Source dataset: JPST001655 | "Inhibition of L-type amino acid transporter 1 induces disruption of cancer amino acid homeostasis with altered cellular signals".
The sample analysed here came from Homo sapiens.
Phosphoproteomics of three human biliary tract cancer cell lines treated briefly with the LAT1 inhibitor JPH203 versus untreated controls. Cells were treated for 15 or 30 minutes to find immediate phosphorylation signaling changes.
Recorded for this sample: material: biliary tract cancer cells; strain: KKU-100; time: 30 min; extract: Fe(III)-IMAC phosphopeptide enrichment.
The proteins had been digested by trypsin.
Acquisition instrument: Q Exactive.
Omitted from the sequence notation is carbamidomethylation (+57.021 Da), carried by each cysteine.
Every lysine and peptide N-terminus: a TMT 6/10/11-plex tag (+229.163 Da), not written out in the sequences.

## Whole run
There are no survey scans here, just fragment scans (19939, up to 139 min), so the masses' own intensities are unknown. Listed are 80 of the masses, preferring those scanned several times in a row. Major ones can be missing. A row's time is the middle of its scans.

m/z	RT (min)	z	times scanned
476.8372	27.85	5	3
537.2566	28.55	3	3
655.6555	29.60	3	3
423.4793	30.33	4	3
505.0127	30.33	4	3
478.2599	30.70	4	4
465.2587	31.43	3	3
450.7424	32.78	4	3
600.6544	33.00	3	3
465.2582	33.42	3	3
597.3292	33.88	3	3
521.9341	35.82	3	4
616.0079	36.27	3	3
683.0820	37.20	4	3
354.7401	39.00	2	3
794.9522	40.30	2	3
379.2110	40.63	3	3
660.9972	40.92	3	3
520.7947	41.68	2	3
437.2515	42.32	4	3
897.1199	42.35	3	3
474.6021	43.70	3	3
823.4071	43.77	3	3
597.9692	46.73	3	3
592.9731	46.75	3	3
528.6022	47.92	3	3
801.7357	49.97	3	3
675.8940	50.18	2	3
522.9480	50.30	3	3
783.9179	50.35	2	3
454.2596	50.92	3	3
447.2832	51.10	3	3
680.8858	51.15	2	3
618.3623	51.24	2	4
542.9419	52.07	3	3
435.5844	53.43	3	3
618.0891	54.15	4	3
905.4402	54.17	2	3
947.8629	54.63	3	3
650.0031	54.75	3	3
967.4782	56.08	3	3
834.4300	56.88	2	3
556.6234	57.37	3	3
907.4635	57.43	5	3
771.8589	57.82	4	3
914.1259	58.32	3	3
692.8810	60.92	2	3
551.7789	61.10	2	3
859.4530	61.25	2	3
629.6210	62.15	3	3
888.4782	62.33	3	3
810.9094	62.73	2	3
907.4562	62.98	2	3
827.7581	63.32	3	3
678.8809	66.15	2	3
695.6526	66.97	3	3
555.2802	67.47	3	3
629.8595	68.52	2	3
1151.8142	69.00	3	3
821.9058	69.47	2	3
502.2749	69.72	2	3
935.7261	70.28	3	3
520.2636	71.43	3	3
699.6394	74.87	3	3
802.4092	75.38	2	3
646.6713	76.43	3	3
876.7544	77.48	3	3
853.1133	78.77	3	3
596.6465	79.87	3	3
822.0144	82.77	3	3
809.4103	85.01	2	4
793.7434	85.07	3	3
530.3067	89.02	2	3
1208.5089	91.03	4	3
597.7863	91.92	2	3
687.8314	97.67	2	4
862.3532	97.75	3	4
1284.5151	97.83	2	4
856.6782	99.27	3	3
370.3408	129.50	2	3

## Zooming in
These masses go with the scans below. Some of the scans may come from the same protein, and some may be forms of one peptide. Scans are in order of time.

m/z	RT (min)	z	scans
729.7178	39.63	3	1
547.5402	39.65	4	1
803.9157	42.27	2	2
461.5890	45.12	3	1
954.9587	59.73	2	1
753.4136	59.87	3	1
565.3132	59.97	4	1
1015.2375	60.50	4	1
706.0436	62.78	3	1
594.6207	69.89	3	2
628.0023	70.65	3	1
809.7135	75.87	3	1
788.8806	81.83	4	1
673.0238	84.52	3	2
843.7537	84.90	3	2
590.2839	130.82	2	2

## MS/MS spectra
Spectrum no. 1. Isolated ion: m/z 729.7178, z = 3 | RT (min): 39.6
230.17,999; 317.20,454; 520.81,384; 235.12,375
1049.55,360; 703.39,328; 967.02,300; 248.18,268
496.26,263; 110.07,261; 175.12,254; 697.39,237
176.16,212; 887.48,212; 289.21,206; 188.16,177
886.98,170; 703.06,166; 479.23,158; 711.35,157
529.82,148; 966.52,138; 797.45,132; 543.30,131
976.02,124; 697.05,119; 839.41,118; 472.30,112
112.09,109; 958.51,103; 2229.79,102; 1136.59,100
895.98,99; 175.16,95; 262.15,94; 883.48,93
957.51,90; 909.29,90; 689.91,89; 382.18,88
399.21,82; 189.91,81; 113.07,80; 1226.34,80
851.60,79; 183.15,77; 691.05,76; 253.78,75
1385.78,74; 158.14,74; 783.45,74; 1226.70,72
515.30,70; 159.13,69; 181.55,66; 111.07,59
Interpreted peaks: 230.17 = intact tag, 317.20 = b1, 520.81 = b6-H3PO4^2, 1049.55 = y9, 496.26 = y4, 110.07 = Imm-H, 175.12 = y1, 697.39 = parent-H3PO4^3 iso1, 887.48 = y14-H3PO4^2 iso1, 289.21 = a1, 886.98 = y14-H3PO4^2, 479.23 = y4-NH3, 711.35 = y6, 797.45 = b11-H3PO4^2, 543.30 = b3, 697.05 = parent-H3PO4^3, 839.41 = y7, 112.09 = Imm-R-NH3, 262.15 = y2, 689.91 = b9-H3PO4^2, 382.18 = y3-NH3, 399.21 = y3, 515.30 = a3
Candidates, best first: {"SPEAKS(+79.97)PLQSQPHSR": "99%"}

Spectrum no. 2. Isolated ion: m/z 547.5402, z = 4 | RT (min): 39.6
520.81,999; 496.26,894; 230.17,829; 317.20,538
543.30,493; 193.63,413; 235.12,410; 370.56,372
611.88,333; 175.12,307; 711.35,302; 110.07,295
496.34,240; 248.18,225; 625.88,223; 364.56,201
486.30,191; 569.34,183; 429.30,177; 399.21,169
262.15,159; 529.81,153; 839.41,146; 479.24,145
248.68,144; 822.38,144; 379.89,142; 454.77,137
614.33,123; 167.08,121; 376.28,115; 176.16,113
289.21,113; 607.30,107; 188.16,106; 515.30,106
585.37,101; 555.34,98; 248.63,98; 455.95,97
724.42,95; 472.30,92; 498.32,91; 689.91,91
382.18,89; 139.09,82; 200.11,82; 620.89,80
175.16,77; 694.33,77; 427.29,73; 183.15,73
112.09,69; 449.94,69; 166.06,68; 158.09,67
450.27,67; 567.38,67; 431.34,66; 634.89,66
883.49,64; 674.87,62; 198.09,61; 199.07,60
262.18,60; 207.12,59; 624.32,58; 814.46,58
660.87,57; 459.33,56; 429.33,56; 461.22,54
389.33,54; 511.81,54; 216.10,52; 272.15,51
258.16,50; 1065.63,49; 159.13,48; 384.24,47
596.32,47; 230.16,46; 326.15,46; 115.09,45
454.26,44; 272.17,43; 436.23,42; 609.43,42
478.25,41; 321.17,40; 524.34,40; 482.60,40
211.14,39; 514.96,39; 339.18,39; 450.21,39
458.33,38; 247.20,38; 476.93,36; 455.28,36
Same neutral mass as scan 1, at another charge and at about the same time. The peaks in common include scan 1's b1, b3, y1, y2, y3, y4, y6 and y7.
Interpreted peaks: 520.81 = b6-H3PO4^2, 496.26 = y4, 230.17 = intact tag, 317.20 = b1, 543.30 = b3, 235.12 = int PH, 175.12 = y1, 711.35 = y6, 110.07 = Imm-H, 625.88 = b8-H3PO4^2, 486.30 = b5^2, 569.34 = b7-H3PO4^2, 429.30 = int AK, 399.21 = y3, 262.15 = y2, 839.41 = y7, 479.24 = y4-NH3, 822.38 = y7-NH3, 614.33 = b4, 289.21 = a1, 607.30 = y5-NH3, 515.30 = a3, 248.63 = y4^2, 689.91 = b9-H3PO4^2, 382.18 = y3-NH3, 200.11 = y3^2, 694.33 = y6-NH3, 183.15 = int PL-CO, 112.09 = Imm-R-NH3, 158.09 = y1-NH3, 674.87 = b8^2, 198.09 = int QS-H2O, 207.12 = int PH-CO, 624.32 = y5, 216.10 = int QS, 596.32 = b4-H2O, 478.25 = y4-H2O, 211.14 = int PL, 450.21 = int SQPH
Candidates, best first: {"SPEAKS(+79.97)PLQSQPHSR": "99%"}

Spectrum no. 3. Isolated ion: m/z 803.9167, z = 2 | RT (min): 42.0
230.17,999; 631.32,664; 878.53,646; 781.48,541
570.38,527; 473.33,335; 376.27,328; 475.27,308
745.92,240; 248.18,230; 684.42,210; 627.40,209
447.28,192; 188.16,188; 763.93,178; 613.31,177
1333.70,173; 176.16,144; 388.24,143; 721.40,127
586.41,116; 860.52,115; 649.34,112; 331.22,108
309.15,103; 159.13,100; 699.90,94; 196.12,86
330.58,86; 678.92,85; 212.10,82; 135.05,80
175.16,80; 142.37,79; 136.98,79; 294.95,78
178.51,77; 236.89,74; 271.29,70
Interpreted peaks: 230.17 = intact tag, 631.32 = b5-H3PO4, 878.53 = y7, 781.48 = y6, 570.38 = y3, 473.33 = y2, 376.27 = y1, 475.27 = b3, 684.42 = y5, 627.40 = y4, 447.28 = a3, 388.24 = b2, 331.22 = b1, 309.15 = int PPGG, 212.10 = int PGG
Candidates, best first: {"TGSSS(+79.97)PPGGPPK": "85%", "TGSS(+79.97)SPPGGPPK": "15%"}

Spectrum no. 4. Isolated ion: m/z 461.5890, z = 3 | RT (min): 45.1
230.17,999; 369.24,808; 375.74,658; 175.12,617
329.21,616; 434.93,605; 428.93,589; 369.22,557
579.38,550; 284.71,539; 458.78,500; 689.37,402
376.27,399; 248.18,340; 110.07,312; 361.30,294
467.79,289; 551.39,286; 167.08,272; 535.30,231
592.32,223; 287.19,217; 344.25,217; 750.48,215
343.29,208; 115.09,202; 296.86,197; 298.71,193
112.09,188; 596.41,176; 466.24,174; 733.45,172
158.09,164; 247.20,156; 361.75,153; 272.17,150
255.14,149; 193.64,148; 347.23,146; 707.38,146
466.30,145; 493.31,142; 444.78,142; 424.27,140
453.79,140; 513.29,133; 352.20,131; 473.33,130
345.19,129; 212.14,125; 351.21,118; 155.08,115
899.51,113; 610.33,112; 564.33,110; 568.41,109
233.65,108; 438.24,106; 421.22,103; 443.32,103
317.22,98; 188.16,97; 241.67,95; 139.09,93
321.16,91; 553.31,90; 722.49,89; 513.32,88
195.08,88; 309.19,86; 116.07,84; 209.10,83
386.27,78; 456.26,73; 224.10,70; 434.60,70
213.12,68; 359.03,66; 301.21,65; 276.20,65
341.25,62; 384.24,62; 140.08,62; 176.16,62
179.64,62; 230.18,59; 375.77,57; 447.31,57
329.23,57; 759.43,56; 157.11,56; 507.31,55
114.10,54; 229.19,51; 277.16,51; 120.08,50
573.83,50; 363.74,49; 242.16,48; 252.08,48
Interpreted peaks: 230.17 = intact tag, 375.74 = b5^2, 175.12 = y1, 428.93 = parent-H3PO4^3, 369.22 = y3, 579.38 = b3-NH3, 458.78 = b7-H3PO4^2, 689.37 = y7-H3PO4, 535.30 = y5-H3PO4, 592.32 = y6-H3PO4, 750.48 = b5, 298.71 = b3^2, 112.09 = Imm-R-NH3, 596.41 = b3, 733.45 = b5-NH3, 158.09 = y1-NH3, 272.17 = y2, 255.14 = y2-NH3, 193.64 = b1^2, 347.23 = b4^2, 466.30 = b2-NH3, 424.27 = b6^2, 352.20 = y3-NH3, 345.19 = y7-H3PO4^2, 351.21 = y3-H2O, 899.51 = y9-H3PO4, 568.41 = a3, 233.65 = b2-NH3^2, 438.24 = y4-H3PO4, 722.49 = a5, 386.27 = b1, 157.11 = y1-H2O, 507.31 = b8-H3PO4^2, 242.16 = b2^2
Candidates, best first: {"RPLPGPS(+79.97)PPR": "99%"}

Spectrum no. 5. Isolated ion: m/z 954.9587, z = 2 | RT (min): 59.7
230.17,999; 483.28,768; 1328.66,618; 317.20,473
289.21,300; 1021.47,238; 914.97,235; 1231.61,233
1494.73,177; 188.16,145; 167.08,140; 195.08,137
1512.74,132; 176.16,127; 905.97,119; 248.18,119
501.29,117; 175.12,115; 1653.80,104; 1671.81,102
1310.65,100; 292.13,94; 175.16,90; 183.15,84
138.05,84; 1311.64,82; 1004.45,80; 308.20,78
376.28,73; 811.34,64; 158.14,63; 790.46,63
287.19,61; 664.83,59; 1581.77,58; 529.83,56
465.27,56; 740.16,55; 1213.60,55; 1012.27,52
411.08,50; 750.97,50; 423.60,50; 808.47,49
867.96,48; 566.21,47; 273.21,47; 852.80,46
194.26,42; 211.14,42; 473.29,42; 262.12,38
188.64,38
Interpreted peaks: 230.17 = intact tag, 483.28 = b3-H3PO4, 1328.66 = y12, 317.20 = b1, 289.21 = a1, 1021.47 = y9, 1231.61 = y11, 1494.73 = y14-H3PO4, 905.97 = parent-H3PO4^2, 175.12 = y1, 1310.65 = y12-H2O, 183.15 = int PL-CO, 1311.64 = y12-NH3, 1004.45 = y9-NH3, 308.20 = int PPL, 811.34 = y7, 790.46 = b6-H3PO4, 664.83 = y12^2, 1213.60 = y11-H2O, 211.14 = int PL
Candidates, best first: {"SPS(+79.97)PPLPLSCSNSTR": "85%"}

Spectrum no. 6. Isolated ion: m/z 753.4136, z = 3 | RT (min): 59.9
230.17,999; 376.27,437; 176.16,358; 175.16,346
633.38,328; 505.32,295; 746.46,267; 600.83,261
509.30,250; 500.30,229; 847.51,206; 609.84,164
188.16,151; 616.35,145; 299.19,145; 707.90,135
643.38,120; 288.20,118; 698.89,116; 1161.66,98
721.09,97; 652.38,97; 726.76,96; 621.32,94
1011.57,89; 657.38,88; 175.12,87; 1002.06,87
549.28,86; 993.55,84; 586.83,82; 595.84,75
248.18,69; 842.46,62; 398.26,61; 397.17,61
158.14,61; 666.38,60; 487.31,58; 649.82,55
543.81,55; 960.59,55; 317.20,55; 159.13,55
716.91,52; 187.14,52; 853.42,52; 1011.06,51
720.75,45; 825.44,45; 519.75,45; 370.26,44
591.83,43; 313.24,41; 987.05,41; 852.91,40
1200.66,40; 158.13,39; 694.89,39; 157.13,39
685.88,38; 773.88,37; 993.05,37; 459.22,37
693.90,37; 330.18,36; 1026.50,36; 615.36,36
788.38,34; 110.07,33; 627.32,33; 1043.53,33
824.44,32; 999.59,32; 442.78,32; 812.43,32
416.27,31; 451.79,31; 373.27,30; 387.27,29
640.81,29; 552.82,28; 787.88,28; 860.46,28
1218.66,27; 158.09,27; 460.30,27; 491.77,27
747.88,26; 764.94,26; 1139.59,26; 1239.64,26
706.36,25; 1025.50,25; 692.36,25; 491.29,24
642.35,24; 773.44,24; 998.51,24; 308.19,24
Interpreted peaks: 230.17 = intact tag, 376.27 = y1, 633.38 = y3, 505.32 = y2, 746.46 = y4, 600.83 = b7-H3PO4^2, 500.30 = b5-H3PO4^2, 847.51 = y5, 616.35 = y3-NH3, 707.90 = b9-H3PO4^2, 1161.66 = y8, 721.09 = parent-H3PO4^3 iso1, 657.38 = b8-H3PO4^2, 549.28 = b5^2, 398.26 = b2-H3PO4, 397.17 = b1, 487.31 = y2-H2O, 649.82 = b7^2, 543.81 = b6-H3PO4^2, 960.59 = y6, 720.75 = parent-H3PO4^3, 1200.66 = b7-H3PO4, 615.36 = y3-H2O, 999.59 = b5-H3PO4, 442.78 = b4-H3PO4^2, 640.81 = b7-H2O^2, 491.77 = b4^2, 747.88 = b9-H2O^2, 706.36 = b8^2, 308.19 = y3-H2O^2
Candidates, best first: {"S(+79.97)VKEDSNLTLQEK": "98%"}

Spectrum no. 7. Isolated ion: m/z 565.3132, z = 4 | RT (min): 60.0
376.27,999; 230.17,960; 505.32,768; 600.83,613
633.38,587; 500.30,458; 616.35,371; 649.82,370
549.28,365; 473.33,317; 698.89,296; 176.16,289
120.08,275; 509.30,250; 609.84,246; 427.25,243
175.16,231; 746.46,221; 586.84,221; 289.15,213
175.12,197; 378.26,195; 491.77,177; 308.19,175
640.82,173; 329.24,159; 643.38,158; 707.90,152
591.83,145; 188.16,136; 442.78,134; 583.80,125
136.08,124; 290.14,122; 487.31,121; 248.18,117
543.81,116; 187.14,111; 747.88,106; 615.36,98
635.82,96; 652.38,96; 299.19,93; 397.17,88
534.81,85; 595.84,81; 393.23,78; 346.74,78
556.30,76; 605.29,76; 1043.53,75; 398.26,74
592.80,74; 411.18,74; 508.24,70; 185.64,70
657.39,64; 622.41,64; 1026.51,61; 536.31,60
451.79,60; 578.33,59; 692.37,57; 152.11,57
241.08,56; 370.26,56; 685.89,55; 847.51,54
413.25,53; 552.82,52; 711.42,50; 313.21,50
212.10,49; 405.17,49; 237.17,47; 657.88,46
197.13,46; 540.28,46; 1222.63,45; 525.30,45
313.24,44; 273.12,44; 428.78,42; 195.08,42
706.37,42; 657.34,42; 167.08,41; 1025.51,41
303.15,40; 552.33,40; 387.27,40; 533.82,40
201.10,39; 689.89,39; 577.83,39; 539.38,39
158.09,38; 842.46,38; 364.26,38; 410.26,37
The same neutral mass as scan 6, in a different charge state and at about the same time. The peaks in common include scan 6's b5^2, b7^2, b8^2, y1, y2, y3, y4 and y5.
Interpreted peaks: 376.27 = y1, 230.17 = intact tag, 505.32 = y2, 600.83 = b7-H3PO4^2, 633.38 = y3, 500.30 = b5-H3PO4^2, 616.35 = y3-NH3, 649.82 = b7^2, 549.28 = b5^2, 427.25 = b3^2, 746.46 = y4, 378.26 = b3-H3PO4^2, 491.77 = b4^2, 308.19 = y3-H2O^2, 640.82 = b7-H2O^2, 707.90 = b9-H3PO4^2, 442.78 = b4-H3PO4^2, 583.80 = b6-H2O^2, 487.31 = y2-H2O, 543.81 = b6-H3PO4^2, 747.88 = b9-H2O^2, 615.36 = y3-H2O, 397.17 = b1, 398.26 = b2-H3PO4, 592.80 = b6^2, 847.51 = y5, 540.28 = b5-H2O^2, 706.37 = b8^2
Candidates, best first: {"S(+79.97)VKEDSNLTLQEK": "99%"}

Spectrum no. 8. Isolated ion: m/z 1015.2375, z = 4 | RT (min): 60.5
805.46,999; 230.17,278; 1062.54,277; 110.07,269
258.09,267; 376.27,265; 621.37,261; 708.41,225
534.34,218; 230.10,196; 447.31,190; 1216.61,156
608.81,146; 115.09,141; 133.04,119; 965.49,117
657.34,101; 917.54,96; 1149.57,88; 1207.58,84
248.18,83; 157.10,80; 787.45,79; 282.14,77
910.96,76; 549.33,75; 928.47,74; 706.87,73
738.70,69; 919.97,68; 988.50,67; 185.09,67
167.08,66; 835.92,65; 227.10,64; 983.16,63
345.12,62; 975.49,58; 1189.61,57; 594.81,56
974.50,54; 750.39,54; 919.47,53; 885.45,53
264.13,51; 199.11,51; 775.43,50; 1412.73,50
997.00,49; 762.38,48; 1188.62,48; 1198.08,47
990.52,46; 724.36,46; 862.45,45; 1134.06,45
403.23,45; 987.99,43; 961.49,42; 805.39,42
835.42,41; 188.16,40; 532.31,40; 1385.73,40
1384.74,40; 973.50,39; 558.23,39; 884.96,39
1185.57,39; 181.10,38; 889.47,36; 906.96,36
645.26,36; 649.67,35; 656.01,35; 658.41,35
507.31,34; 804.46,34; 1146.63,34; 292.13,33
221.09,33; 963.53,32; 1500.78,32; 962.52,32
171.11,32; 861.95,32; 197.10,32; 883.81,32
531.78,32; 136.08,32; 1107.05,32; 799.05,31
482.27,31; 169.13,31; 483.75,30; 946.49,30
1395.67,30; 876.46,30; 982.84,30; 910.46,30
Interpreted peaks: 805.46 = y6, 230.17 = intact tag, 1062.54 = y8, 110.07 = Imm-H, 258.09 = int PC, 376.27 = y1, 621.37 = y4, 708.41 = y5, 534.34 = y3, 230.10 = int PC-CO, 447.31 = y2, 1216.61 = b8, 608.81 = b8^2, 133.04 = Imm-C(cam), 965.49 = y7, 657.34 = b9^2, 1149.57 = y9, 157.10 = int SP-CO, 787.45 = y6-H2O, 549.33 = b2, 928.47 = b15-H3PO4^2, 706.87 = b10^2, 185.09 = int SP, 167.08 = int SP-H2O, 835.92 = b13-H3PO4^2 iso1, 227.10 = int PE, 345.12 = int SPC, 750.39 = b11^2, 885.45 = b14-H3PO4^2 iso1, 199.11 = int TP, 775.43 = b4, 1412.73 = b10, 997.00 = b16-H3PO4^2, 1188.62 = a8, 990.52 = b6, 403.23 = y6^2, 835.42 = b13-H3PO4^2, 532.31 = b2-NH3, 1385.73 = a10 iso1, 1384.74 = a10, 973.50 = b6-NH3, 884.96 = b14-H3PO4^2, 181.10 = int TP-H2O, 889.47 = b5, 292.13 = int YGA, 221.09 = int YG, 963.53 = a6 iso1, 962.52 = a6, 171.11 = int TP-CO, 531.78 = y8^2, 136.08 = Imm-Y, 1107.05 = b18-H3PO4^2
Candidates, best first: {"YRPENTPEPVSTS(+79.97)VSHYGAEPTTVSPCPSSSAK": "60%", "YRPENTPEPVST(+79.97)SVSHYGAEPTTVSPCPSSSAK": "30%"}

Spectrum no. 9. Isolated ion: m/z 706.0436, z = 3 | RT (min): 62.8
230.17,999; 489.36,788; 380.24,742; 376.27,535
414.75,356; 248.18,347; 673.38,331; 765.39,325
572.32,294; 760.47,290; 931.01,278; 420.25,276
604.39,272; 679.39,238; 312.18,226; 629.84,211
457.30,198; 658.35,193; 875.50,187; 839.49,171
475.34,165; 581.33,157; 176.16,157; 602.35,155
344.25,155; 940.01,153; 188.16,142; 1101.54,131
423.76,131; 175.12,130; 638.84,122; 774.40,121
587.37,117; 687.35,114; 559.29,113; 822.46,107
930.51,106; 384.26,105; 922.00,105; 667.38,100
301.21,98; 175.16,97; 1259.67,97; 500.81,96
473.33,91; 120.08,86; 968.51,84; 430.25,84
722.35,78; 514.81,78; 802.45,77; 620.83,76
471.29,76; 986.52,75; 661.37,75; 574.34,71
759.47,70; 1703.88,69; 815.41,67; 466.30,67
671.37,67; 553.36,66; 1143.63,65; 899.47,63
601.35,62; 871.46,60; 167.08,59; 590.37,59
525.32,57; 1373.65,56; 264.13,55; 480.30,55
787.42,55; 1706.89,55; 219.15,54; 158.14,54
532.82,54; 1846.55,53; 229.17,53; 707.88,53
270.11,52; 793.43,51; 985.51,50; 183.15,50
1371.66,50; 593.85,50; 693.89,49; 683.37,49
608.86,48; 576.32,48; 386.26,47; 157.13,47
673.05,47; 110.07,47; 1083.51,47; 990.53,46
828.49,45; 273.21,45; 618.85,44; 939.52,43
Interpreted peaks: 230.17 = intact tag, 489.36 = y2, 380.24 = b3^2, 376.27 = y1, 414.75 = b4-H3PO4^2, 673.38 = parent-H3PO4^3, 765.39 = b11-H3PO4^2, 572.32 = b7-H3PO4^2, 760.47 = y5, 604.39 = y3, 629.84 = b8-H3PO4^2, 658.35 = b9-H3PO4^2, 875.50 = y6, 1259.67 = y10-H3PO4, 514.81 = b6-H3PO4^2, 471.29 = b5-H3PO4^2, 759.47 = b3, 1143.63 = b7-H3PO4, 707.88 = b10-H3PO4^2, 990.53 = y7, 828.49 = b4-H3PO4
Candidates, best first: {"GKDS(+79.97)LSDDGVDLK": "75%", "GKDSLS(+79.97)DDGVDLK": "25%"}

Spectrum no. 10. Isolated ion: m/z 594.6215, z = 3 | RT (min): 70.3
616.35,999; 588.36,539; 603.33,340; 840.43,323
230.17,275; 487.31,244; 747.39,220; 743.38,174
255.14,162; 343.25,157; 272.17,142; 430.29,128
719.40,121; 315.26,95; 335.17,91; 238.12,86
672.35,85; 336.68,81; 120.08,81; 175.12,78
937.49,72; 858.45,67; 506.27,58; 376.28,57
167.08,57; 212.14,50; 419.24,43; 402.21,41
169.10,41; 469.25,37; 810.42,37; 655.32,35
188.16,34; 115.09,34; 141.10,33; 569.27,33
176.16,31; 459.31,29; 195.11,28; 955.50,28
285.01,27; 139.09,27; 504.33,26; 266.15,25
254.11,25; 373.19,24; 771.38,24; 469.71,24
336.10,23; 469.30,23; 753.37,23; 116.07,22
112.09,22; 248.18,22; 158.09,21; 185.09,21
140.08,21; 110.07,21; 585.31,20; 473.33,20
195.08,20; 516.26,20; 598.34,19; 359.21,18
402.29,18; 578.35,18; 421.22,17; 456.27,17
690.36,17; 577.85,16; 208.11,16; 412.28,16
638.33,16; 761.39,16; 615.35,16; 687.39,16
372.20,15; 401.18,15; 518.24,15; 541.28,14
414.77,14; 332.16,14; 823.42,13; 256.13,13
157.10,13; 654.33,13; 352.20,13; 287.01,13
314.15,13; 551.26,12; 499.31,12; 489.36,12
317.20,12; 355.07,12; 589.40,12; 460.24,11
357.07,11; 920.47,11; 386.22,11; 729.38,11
Interpreted peaks: 616.35 = b4, 588.36 = a4, 603.33 = y5, 840.43 = y8-H3PO4, 230.17 = intact tag, 487.31 = b3, 747.39 = b5, 743.38 = y7-H3PO4, 255.14 = y2-NH3, 343.25 = b1, 272.17 = y2, 430.29 = b2, 719.40 = a5, 315.26 = a1, 672.35 = y6-H3PO4, 336.68 = y6-H3PO4^2, 120.08 = Imm-F, 175.12 = y1, 937.49 = y9-H3PO4, 506.27 = y4, 167.08 = int PS-H2O, 419.24 = y3, 402.21 = y3-NH3, 169.10 = int PA, 469.25 = y9-H3PO4^2, 141.10 = int PA-CO, 459.31 = a3, 195.11 = int PP, 266.15 = int PPA, 469.71 = y8^2, 336.10 = int PAS(+79.97), 469.30 = b3-H2O, 112.09 = Imm-R-NH3, 158.09 = y1-NH3, 185.09 = int PS, 585.31 = y5-H2O, 598.34 = b4-H2O, 402.29 = a2, 412.28 = b2-H2O, 372.20 = y7-H3PO4^2, 518.24 = y9^2, 332.16 = int PSF, 157.10 = int PS-CO, 314.15 = int PSF-H2O, 729.38 = b5-H2O
Candidates, best first: {"LSGEMPPAS(+79.97)PSFPR": "99%"}

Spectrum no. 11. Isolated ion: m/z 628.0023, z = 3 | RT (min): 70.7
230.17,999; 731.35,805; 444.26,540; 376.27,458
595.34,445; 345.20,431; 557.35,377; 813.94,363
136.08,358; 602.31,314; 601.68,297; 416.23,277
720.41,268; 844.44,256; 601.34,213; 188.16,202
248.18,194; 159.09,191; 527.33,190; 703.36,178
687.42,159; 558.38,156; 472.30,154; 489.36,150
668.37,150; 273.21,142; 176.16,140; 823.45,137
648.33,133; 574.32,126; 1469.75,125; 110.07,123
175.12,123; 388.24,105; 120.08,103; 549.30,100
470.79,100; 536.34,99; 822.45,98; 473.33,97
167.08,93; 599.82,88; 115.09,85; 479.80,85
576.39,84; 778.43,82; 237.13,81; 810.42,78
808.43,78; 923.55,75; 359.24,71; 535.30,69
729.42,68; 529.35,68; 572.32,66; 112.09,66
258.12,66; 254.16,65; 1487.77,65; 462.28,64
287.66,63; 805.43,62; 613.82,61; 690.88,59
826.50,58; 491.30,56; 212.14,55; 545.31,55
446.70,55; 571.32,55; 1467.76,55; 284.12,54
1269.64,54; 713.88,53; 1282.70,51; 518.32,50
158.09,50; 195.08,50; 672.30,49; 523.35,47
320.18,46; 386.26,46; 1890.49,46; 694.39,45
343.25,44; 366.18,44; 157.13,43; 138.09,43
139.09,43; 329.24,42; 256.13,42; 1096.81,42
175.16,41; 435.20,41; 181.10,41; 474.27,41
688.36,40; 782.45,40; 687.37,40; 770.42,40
Interpreted peaks: 230.17 = intact tag, 731.35 = b4, 376.27 = y1, 595.34 = parent-H3PO4^3, 345.20 = b1, 602.31 = b3, 416.23 = b2, 720.41 = y10-H3PO4^2, 844.44 = b5, 159.09 = Imm-W, 527.33 = y7-H3PO4^2, 703.36 = a4, 687.42 = y4-H3PO4, 558.38 = y3-H3PO4, 489.36 = y2, 648.33 = b9-H3PO4^2, 574.32 = a3, 388.24 = a2, 549.30 = b7^2, 470.79 = y6-H3PO4^2, 112.09 = Imm-R-NH3, 613.82 = b8^2
Candidates, best first: {"DAWEIPRES(+79.97)IK": "90%", "DAWEIPRES(+79.97)LK": "10%"}

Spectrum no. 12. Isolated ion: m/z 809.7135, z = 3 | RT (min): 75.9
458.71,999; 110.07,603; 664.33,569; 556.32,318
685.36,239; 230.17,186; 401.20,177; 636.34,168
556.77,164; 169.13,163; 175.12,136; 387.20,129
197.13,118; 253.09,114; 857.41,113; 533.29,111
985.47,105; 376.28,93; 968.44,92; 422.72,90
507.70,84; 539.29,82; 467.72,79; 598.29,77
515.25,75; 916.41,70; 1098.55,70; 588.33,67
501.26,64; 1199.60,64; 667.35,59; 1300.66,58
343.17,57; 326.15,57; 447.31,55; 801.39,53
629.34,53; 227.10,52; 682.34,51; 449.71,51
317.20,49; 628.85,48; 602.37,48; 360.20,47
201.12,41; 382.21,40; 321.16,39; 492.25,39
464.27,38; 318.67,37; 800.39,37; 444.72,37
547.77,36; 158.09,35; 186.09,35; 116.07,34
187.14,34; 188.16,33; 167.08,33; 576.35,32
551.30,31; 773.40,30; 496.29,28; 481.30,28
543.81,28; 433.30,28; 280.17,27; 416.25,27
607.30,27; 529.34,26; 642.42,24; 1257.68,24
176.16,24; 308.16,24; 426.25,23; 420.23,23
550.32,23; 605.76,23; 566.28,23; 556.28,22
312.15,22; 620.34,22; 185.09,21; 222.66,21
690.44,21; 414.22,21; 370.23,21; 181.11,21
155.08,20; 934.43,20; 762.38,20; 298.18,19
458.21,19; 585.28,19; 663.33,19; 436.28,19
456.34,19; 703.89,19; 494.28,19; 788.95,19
Interpreted peaks: 458.71 = b6-H3PO4^2, 110.07 = Imm-H, 664.33 = b4-H3PO4, 556.32 = y5, 685.36 = y6, 230.17 = intact tag, 401.20 = b5-H3PO4^2, 169.13 = int PV-CO, 175.12 = y1, 197.13 = int PV, 253.09 = int HD, 857.41 = y8, 533.29 = b3-H3PO4, 985.47 = y9, 968.44 = y9-NH3, 507.70 = b6^2, 539.29 = y5-NH3, 515.25 = b7-H3PO4^2, 916.41 = b6-H3PO4, 1098.55 = y10, 1199.60 = y11, 667.35 = y6-H2O, 1300.66 = y12, 343.17 = y3-NH3, 801.39 = b5-H3PO4, 227.10 = int EP, 317.20 = b1, 360.20 = y3, 382.21 = int PVGQ, 464.27 = b2, 800.39 = y7, 158.09 = y1-NH3, 186.09 = int QG, 605.76 = b8-H2O^2, 436.28 = a2
Candidates, best first: {"SFS(+79.97)MHDLTTIQGDEPVGQR": "99%"}

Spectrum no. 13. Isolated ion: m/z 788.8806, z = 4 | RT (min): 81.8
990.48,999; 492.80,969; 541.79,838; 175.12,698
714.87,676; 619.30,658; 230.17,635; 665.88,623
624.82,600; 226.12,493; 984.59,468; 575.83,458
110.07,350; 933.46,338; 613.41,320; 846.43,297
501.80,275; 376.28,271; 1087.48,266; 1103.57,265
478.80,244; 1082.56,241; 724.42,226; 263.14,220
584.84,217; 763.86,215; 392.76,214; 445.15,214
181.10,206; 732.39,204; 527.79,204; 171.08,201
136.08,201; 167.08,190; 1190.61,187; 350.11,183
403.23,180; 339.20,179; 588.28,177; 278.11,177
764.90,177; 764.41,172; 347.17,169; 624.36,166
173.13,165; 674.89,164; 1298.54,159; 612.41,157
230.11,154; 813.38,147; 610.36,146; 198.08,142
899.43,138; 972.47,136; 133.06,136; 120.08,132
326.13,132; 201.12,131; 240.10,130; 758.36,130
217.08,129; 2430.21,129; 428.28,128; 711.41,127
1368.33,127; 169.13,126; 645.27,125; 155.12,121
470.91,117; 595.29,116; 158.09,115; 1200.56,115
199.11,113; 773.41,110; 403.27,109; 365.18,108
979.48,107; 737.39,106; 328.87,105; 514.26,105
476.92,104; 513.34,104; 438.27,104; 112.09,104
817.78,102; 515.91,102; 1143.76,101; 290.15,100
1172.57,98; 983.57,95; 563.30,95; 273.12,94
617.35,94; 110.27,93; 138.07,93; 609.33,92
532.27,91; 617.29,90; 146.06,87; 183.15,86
Interpreted peaks: 990.48 = y9, 492.80 = b5-H3PO4^2, 541.79 = b5^2, 175.12 = y1, 619.30 = y5, 230.17 = intact tag, 624.82 = b7-H3PO4^2, 984.59 = b5-H3PO4, 933.46 = y8, 846.43 = y7, 1103.57 = y10, 1082.56 = b5, 763.86 = b9-H2O^2, 392.76 = b3-H3PO4^2, 732.39 = y6, 1190.61 = y11, 403.23 = y3, 813.38 = b10-H2O^2, 972.47 = y9-H2O, 428.28 = b4-H3PO4^2, 158.09 = y1-NH3, 773.41 = b10-H3PO4^2, 514.26 = y4-H2O, 112.09 = Imm-R-NH3, 290.15 = y2, 273.12 = y2-NH3, 532.27 = y4
Candidates, best first: {"QKS(+79.97)AEPS(+79.97)PTVMSTSLGSNLSELDR": "80%", "QKS(+79.97)AEPSPT(+79.97)VMSTSLGSNLSELDR": "15%"}

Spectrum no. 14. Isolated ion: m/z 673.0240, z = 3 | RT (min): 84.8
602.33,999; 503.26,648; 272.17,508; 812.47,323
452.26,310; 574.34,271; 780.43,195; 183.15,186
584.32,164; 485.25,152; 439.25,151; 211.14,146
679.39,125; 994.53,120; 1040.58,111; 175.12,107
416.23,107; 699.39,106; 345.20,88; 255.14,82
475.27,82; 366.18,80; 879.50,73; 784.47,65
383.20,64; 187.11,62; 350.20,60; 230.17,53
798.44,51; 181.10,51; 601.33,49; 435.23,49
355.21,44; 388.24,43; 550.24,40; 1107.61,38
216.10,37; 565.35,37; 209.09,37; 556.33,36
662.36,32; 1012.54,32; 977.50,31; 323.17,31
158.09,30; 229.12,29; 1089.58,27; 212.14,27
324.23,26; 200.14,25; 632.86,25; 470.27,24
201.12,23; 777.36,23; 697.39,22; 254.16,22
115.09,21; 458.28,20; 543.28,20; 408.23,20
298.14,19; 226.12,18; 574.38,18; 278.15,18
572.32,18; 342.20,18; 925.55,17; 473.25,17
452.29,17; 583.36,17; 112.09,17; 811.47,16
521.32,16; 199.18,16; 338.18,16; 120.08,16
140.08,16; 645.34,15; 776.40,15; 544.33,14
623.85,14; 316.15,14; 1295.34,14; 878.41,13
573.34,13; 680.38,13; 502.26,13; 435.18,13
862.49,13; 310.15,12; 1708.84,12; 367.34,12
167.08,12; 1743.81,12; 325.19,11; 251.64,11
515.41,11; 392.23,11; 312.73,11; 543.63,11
Interpreted peaks: 602.33 = b4, 503.26 = b3, 272.17 = y2, 812.47 = b6, 452.26 = y4-H3PO4, 574.34 = a4, 780.43 = y7-H3PO4, 183.15 = int PL-CO, 584.32 = b4-H2O, 485.25 = b3-H2O, 439.25 = int PLID, 211.14 = int PL, 679.39 = y6-H3PO4, 994.53 = y9-H3PO4, 1040.58 = b8, 175.12 = y1, 416.23 = b2, 699.39 = b5, 345.20 = b1, 255.14 = y2-NH3, 475.27 = a3, 879.50 = y8-H3PO4, 784.47 = a6, 187.11 = int SV, 230.17 = intact tag, 355.21 = y3-H3PO4, 388.24 = a2, 550.24 = y4, 1107.61 = y10-H3PO4, 216.10 = int TN, 565.35 = y5-H3PO4, 158.09 = y1-NH3, 229.12 = int ID, 324.23 = int PLI, 201.12 = int VT, 777.36 = y6, 254.16 = y2-H2O, 298.14 = int DVT-H2O, 342.20 = int LID, 925.55 = b7, 112.09 = Imm-R-NH3, 316.15 = int DVT, 878.41 = y7, 435.18 = y3-H2O, 325.19 = int NLP
Candidates, best first: {"DASVPLIDVTNLPT(+79.97)PR": "99%"}

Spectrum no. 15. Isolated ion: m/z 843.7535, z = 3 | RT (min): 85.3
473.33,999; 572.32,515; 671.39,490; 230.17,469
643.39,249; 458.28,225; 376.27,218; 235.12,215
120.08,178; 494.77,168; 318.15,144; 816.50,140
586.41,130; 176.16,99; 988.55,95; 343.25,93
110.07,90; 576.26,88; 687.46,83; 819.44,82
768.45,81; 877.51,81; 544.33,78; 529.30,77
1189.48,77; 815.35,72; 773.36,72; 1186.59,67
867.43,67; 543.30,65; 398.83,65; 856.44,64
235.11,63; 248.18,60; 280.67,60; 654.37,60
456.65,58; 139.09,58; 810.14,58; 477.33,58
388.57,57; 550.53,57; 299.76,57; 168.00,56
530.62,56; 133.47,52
Interpreted peaks: 473.33 = y2, 572.32 = b3, 671.39 = b4, 230.17 = intact tag, 643.39 = a4, 458.28 = b2, 376.27 = y1, 235.12 = int PH, 494.77 = b7-H3PO4^2, 816.50 = y5, 586.41 = y3, 988.55 = b7-H3PO4, 343.25 = b1, 110.07 = Imm-H, 687.46 = y4, 768.45 = b5, 544.33 = a3, 543.30 = b8-H3PO4^2, 654.37 = b4-NH3
Candidates, best first: {"LDNVPHT(+79.97)PSS(+79.97)YIETLPK": "40%", "LDNVPHT(+79.97)PSSY(+79.97)IETLPK": "35%", "LDNVPHT(+79.97)PS(+79.97)SYIETLPK": "25%"}

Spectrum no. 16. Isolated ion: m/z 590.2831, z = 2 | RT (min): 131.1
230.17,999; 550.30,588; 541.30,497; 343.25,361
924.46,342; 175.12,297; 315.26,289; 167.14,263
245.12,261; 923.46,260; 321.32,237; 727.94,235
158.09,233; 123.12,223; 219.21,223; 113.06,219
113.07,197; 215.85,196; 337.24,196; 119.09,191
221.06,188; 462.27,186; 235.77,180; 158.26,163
Interpreted peaks: nothing assigned
Candidates, best first: unknown

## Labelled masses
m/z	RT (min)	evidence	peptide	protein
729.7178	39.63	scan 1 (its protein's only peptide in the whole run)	SPEAKS(+79.97)PLQSQPHSR	EVL (rests on one peptide)
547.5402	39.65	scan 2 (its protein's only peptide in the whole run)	SPEAKS(+79.97)PLQSQPHSR	EVL (rests on one peptide)
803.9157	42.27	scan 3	TGSSS(+79.97)PPGGPPK (site uncertain)	PXN
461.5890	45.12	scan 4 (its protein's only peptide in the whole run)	RPLPGPS(+79.97)PPR	RGS12 (rests on one peptide)
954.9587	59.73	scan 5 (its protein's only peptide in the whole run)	SPS(+79.97)PPLPLSCSNSTR	CCDC34 (rests on one peptide)
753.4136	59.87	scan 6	S(+79.97)VKEDSNLTLQEK	IQGAP1
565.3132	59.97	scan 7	S(+79.97)VKEDSNLTLQEK	IQGAP1
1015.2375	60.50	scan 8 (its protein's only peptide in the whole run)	YRPENTPEPVSTS(+79.97)VSHYGAEPTTVSPCPSSSAK (site uncertain)	YES1 (rests on one peptide)
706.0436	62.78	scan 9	GKDS(+79.97)LSDDGVDLK (site uncertain)	LYN
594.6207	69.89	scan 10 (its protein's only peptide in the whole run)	LSGEMPPAS(+79.97)PSFPR	L3MBTL3 (rests on one peptide)
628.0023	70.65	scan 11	DAWEIPRES(+79.97)IK	LYN (or a close relative)
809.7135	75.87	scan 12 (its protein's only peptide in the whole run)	SFS(+79.97)MHDLTTIQGDEPVGQR	REEP3 (rests on one peptide)
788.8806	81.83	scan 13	QKS(+79.97)AEPS(+79.97)PTVMSTSLGSNLSELDR (site uncertain)	PXN
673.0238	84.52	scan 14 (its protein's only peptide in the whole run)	DASVPLIDVTNLPT(+79.97)PR	EXOC4 (rests on one peptide)
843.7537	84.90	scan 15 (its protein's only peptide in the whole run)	LDNVPHT(+79.97)PSS(+79.97)YIETLPK (site uncertain)	NAP1L4 (rests on one peptide)
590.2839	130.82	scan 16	no label	-

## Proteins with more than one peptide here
- Scans 3 and 13: 2 peptides of Paxillin (PXN, P49023). These scans cover residues 124-147 and 318-329 of its 591 residues.
- Scans 9 and 11: 2 peptides of Tyrosine-protein kinase Lyn (LYN, P07948). These scans cover residues 8-20 and 238-248 of its 512 residues. 1 of the peptides could also come from a close relative.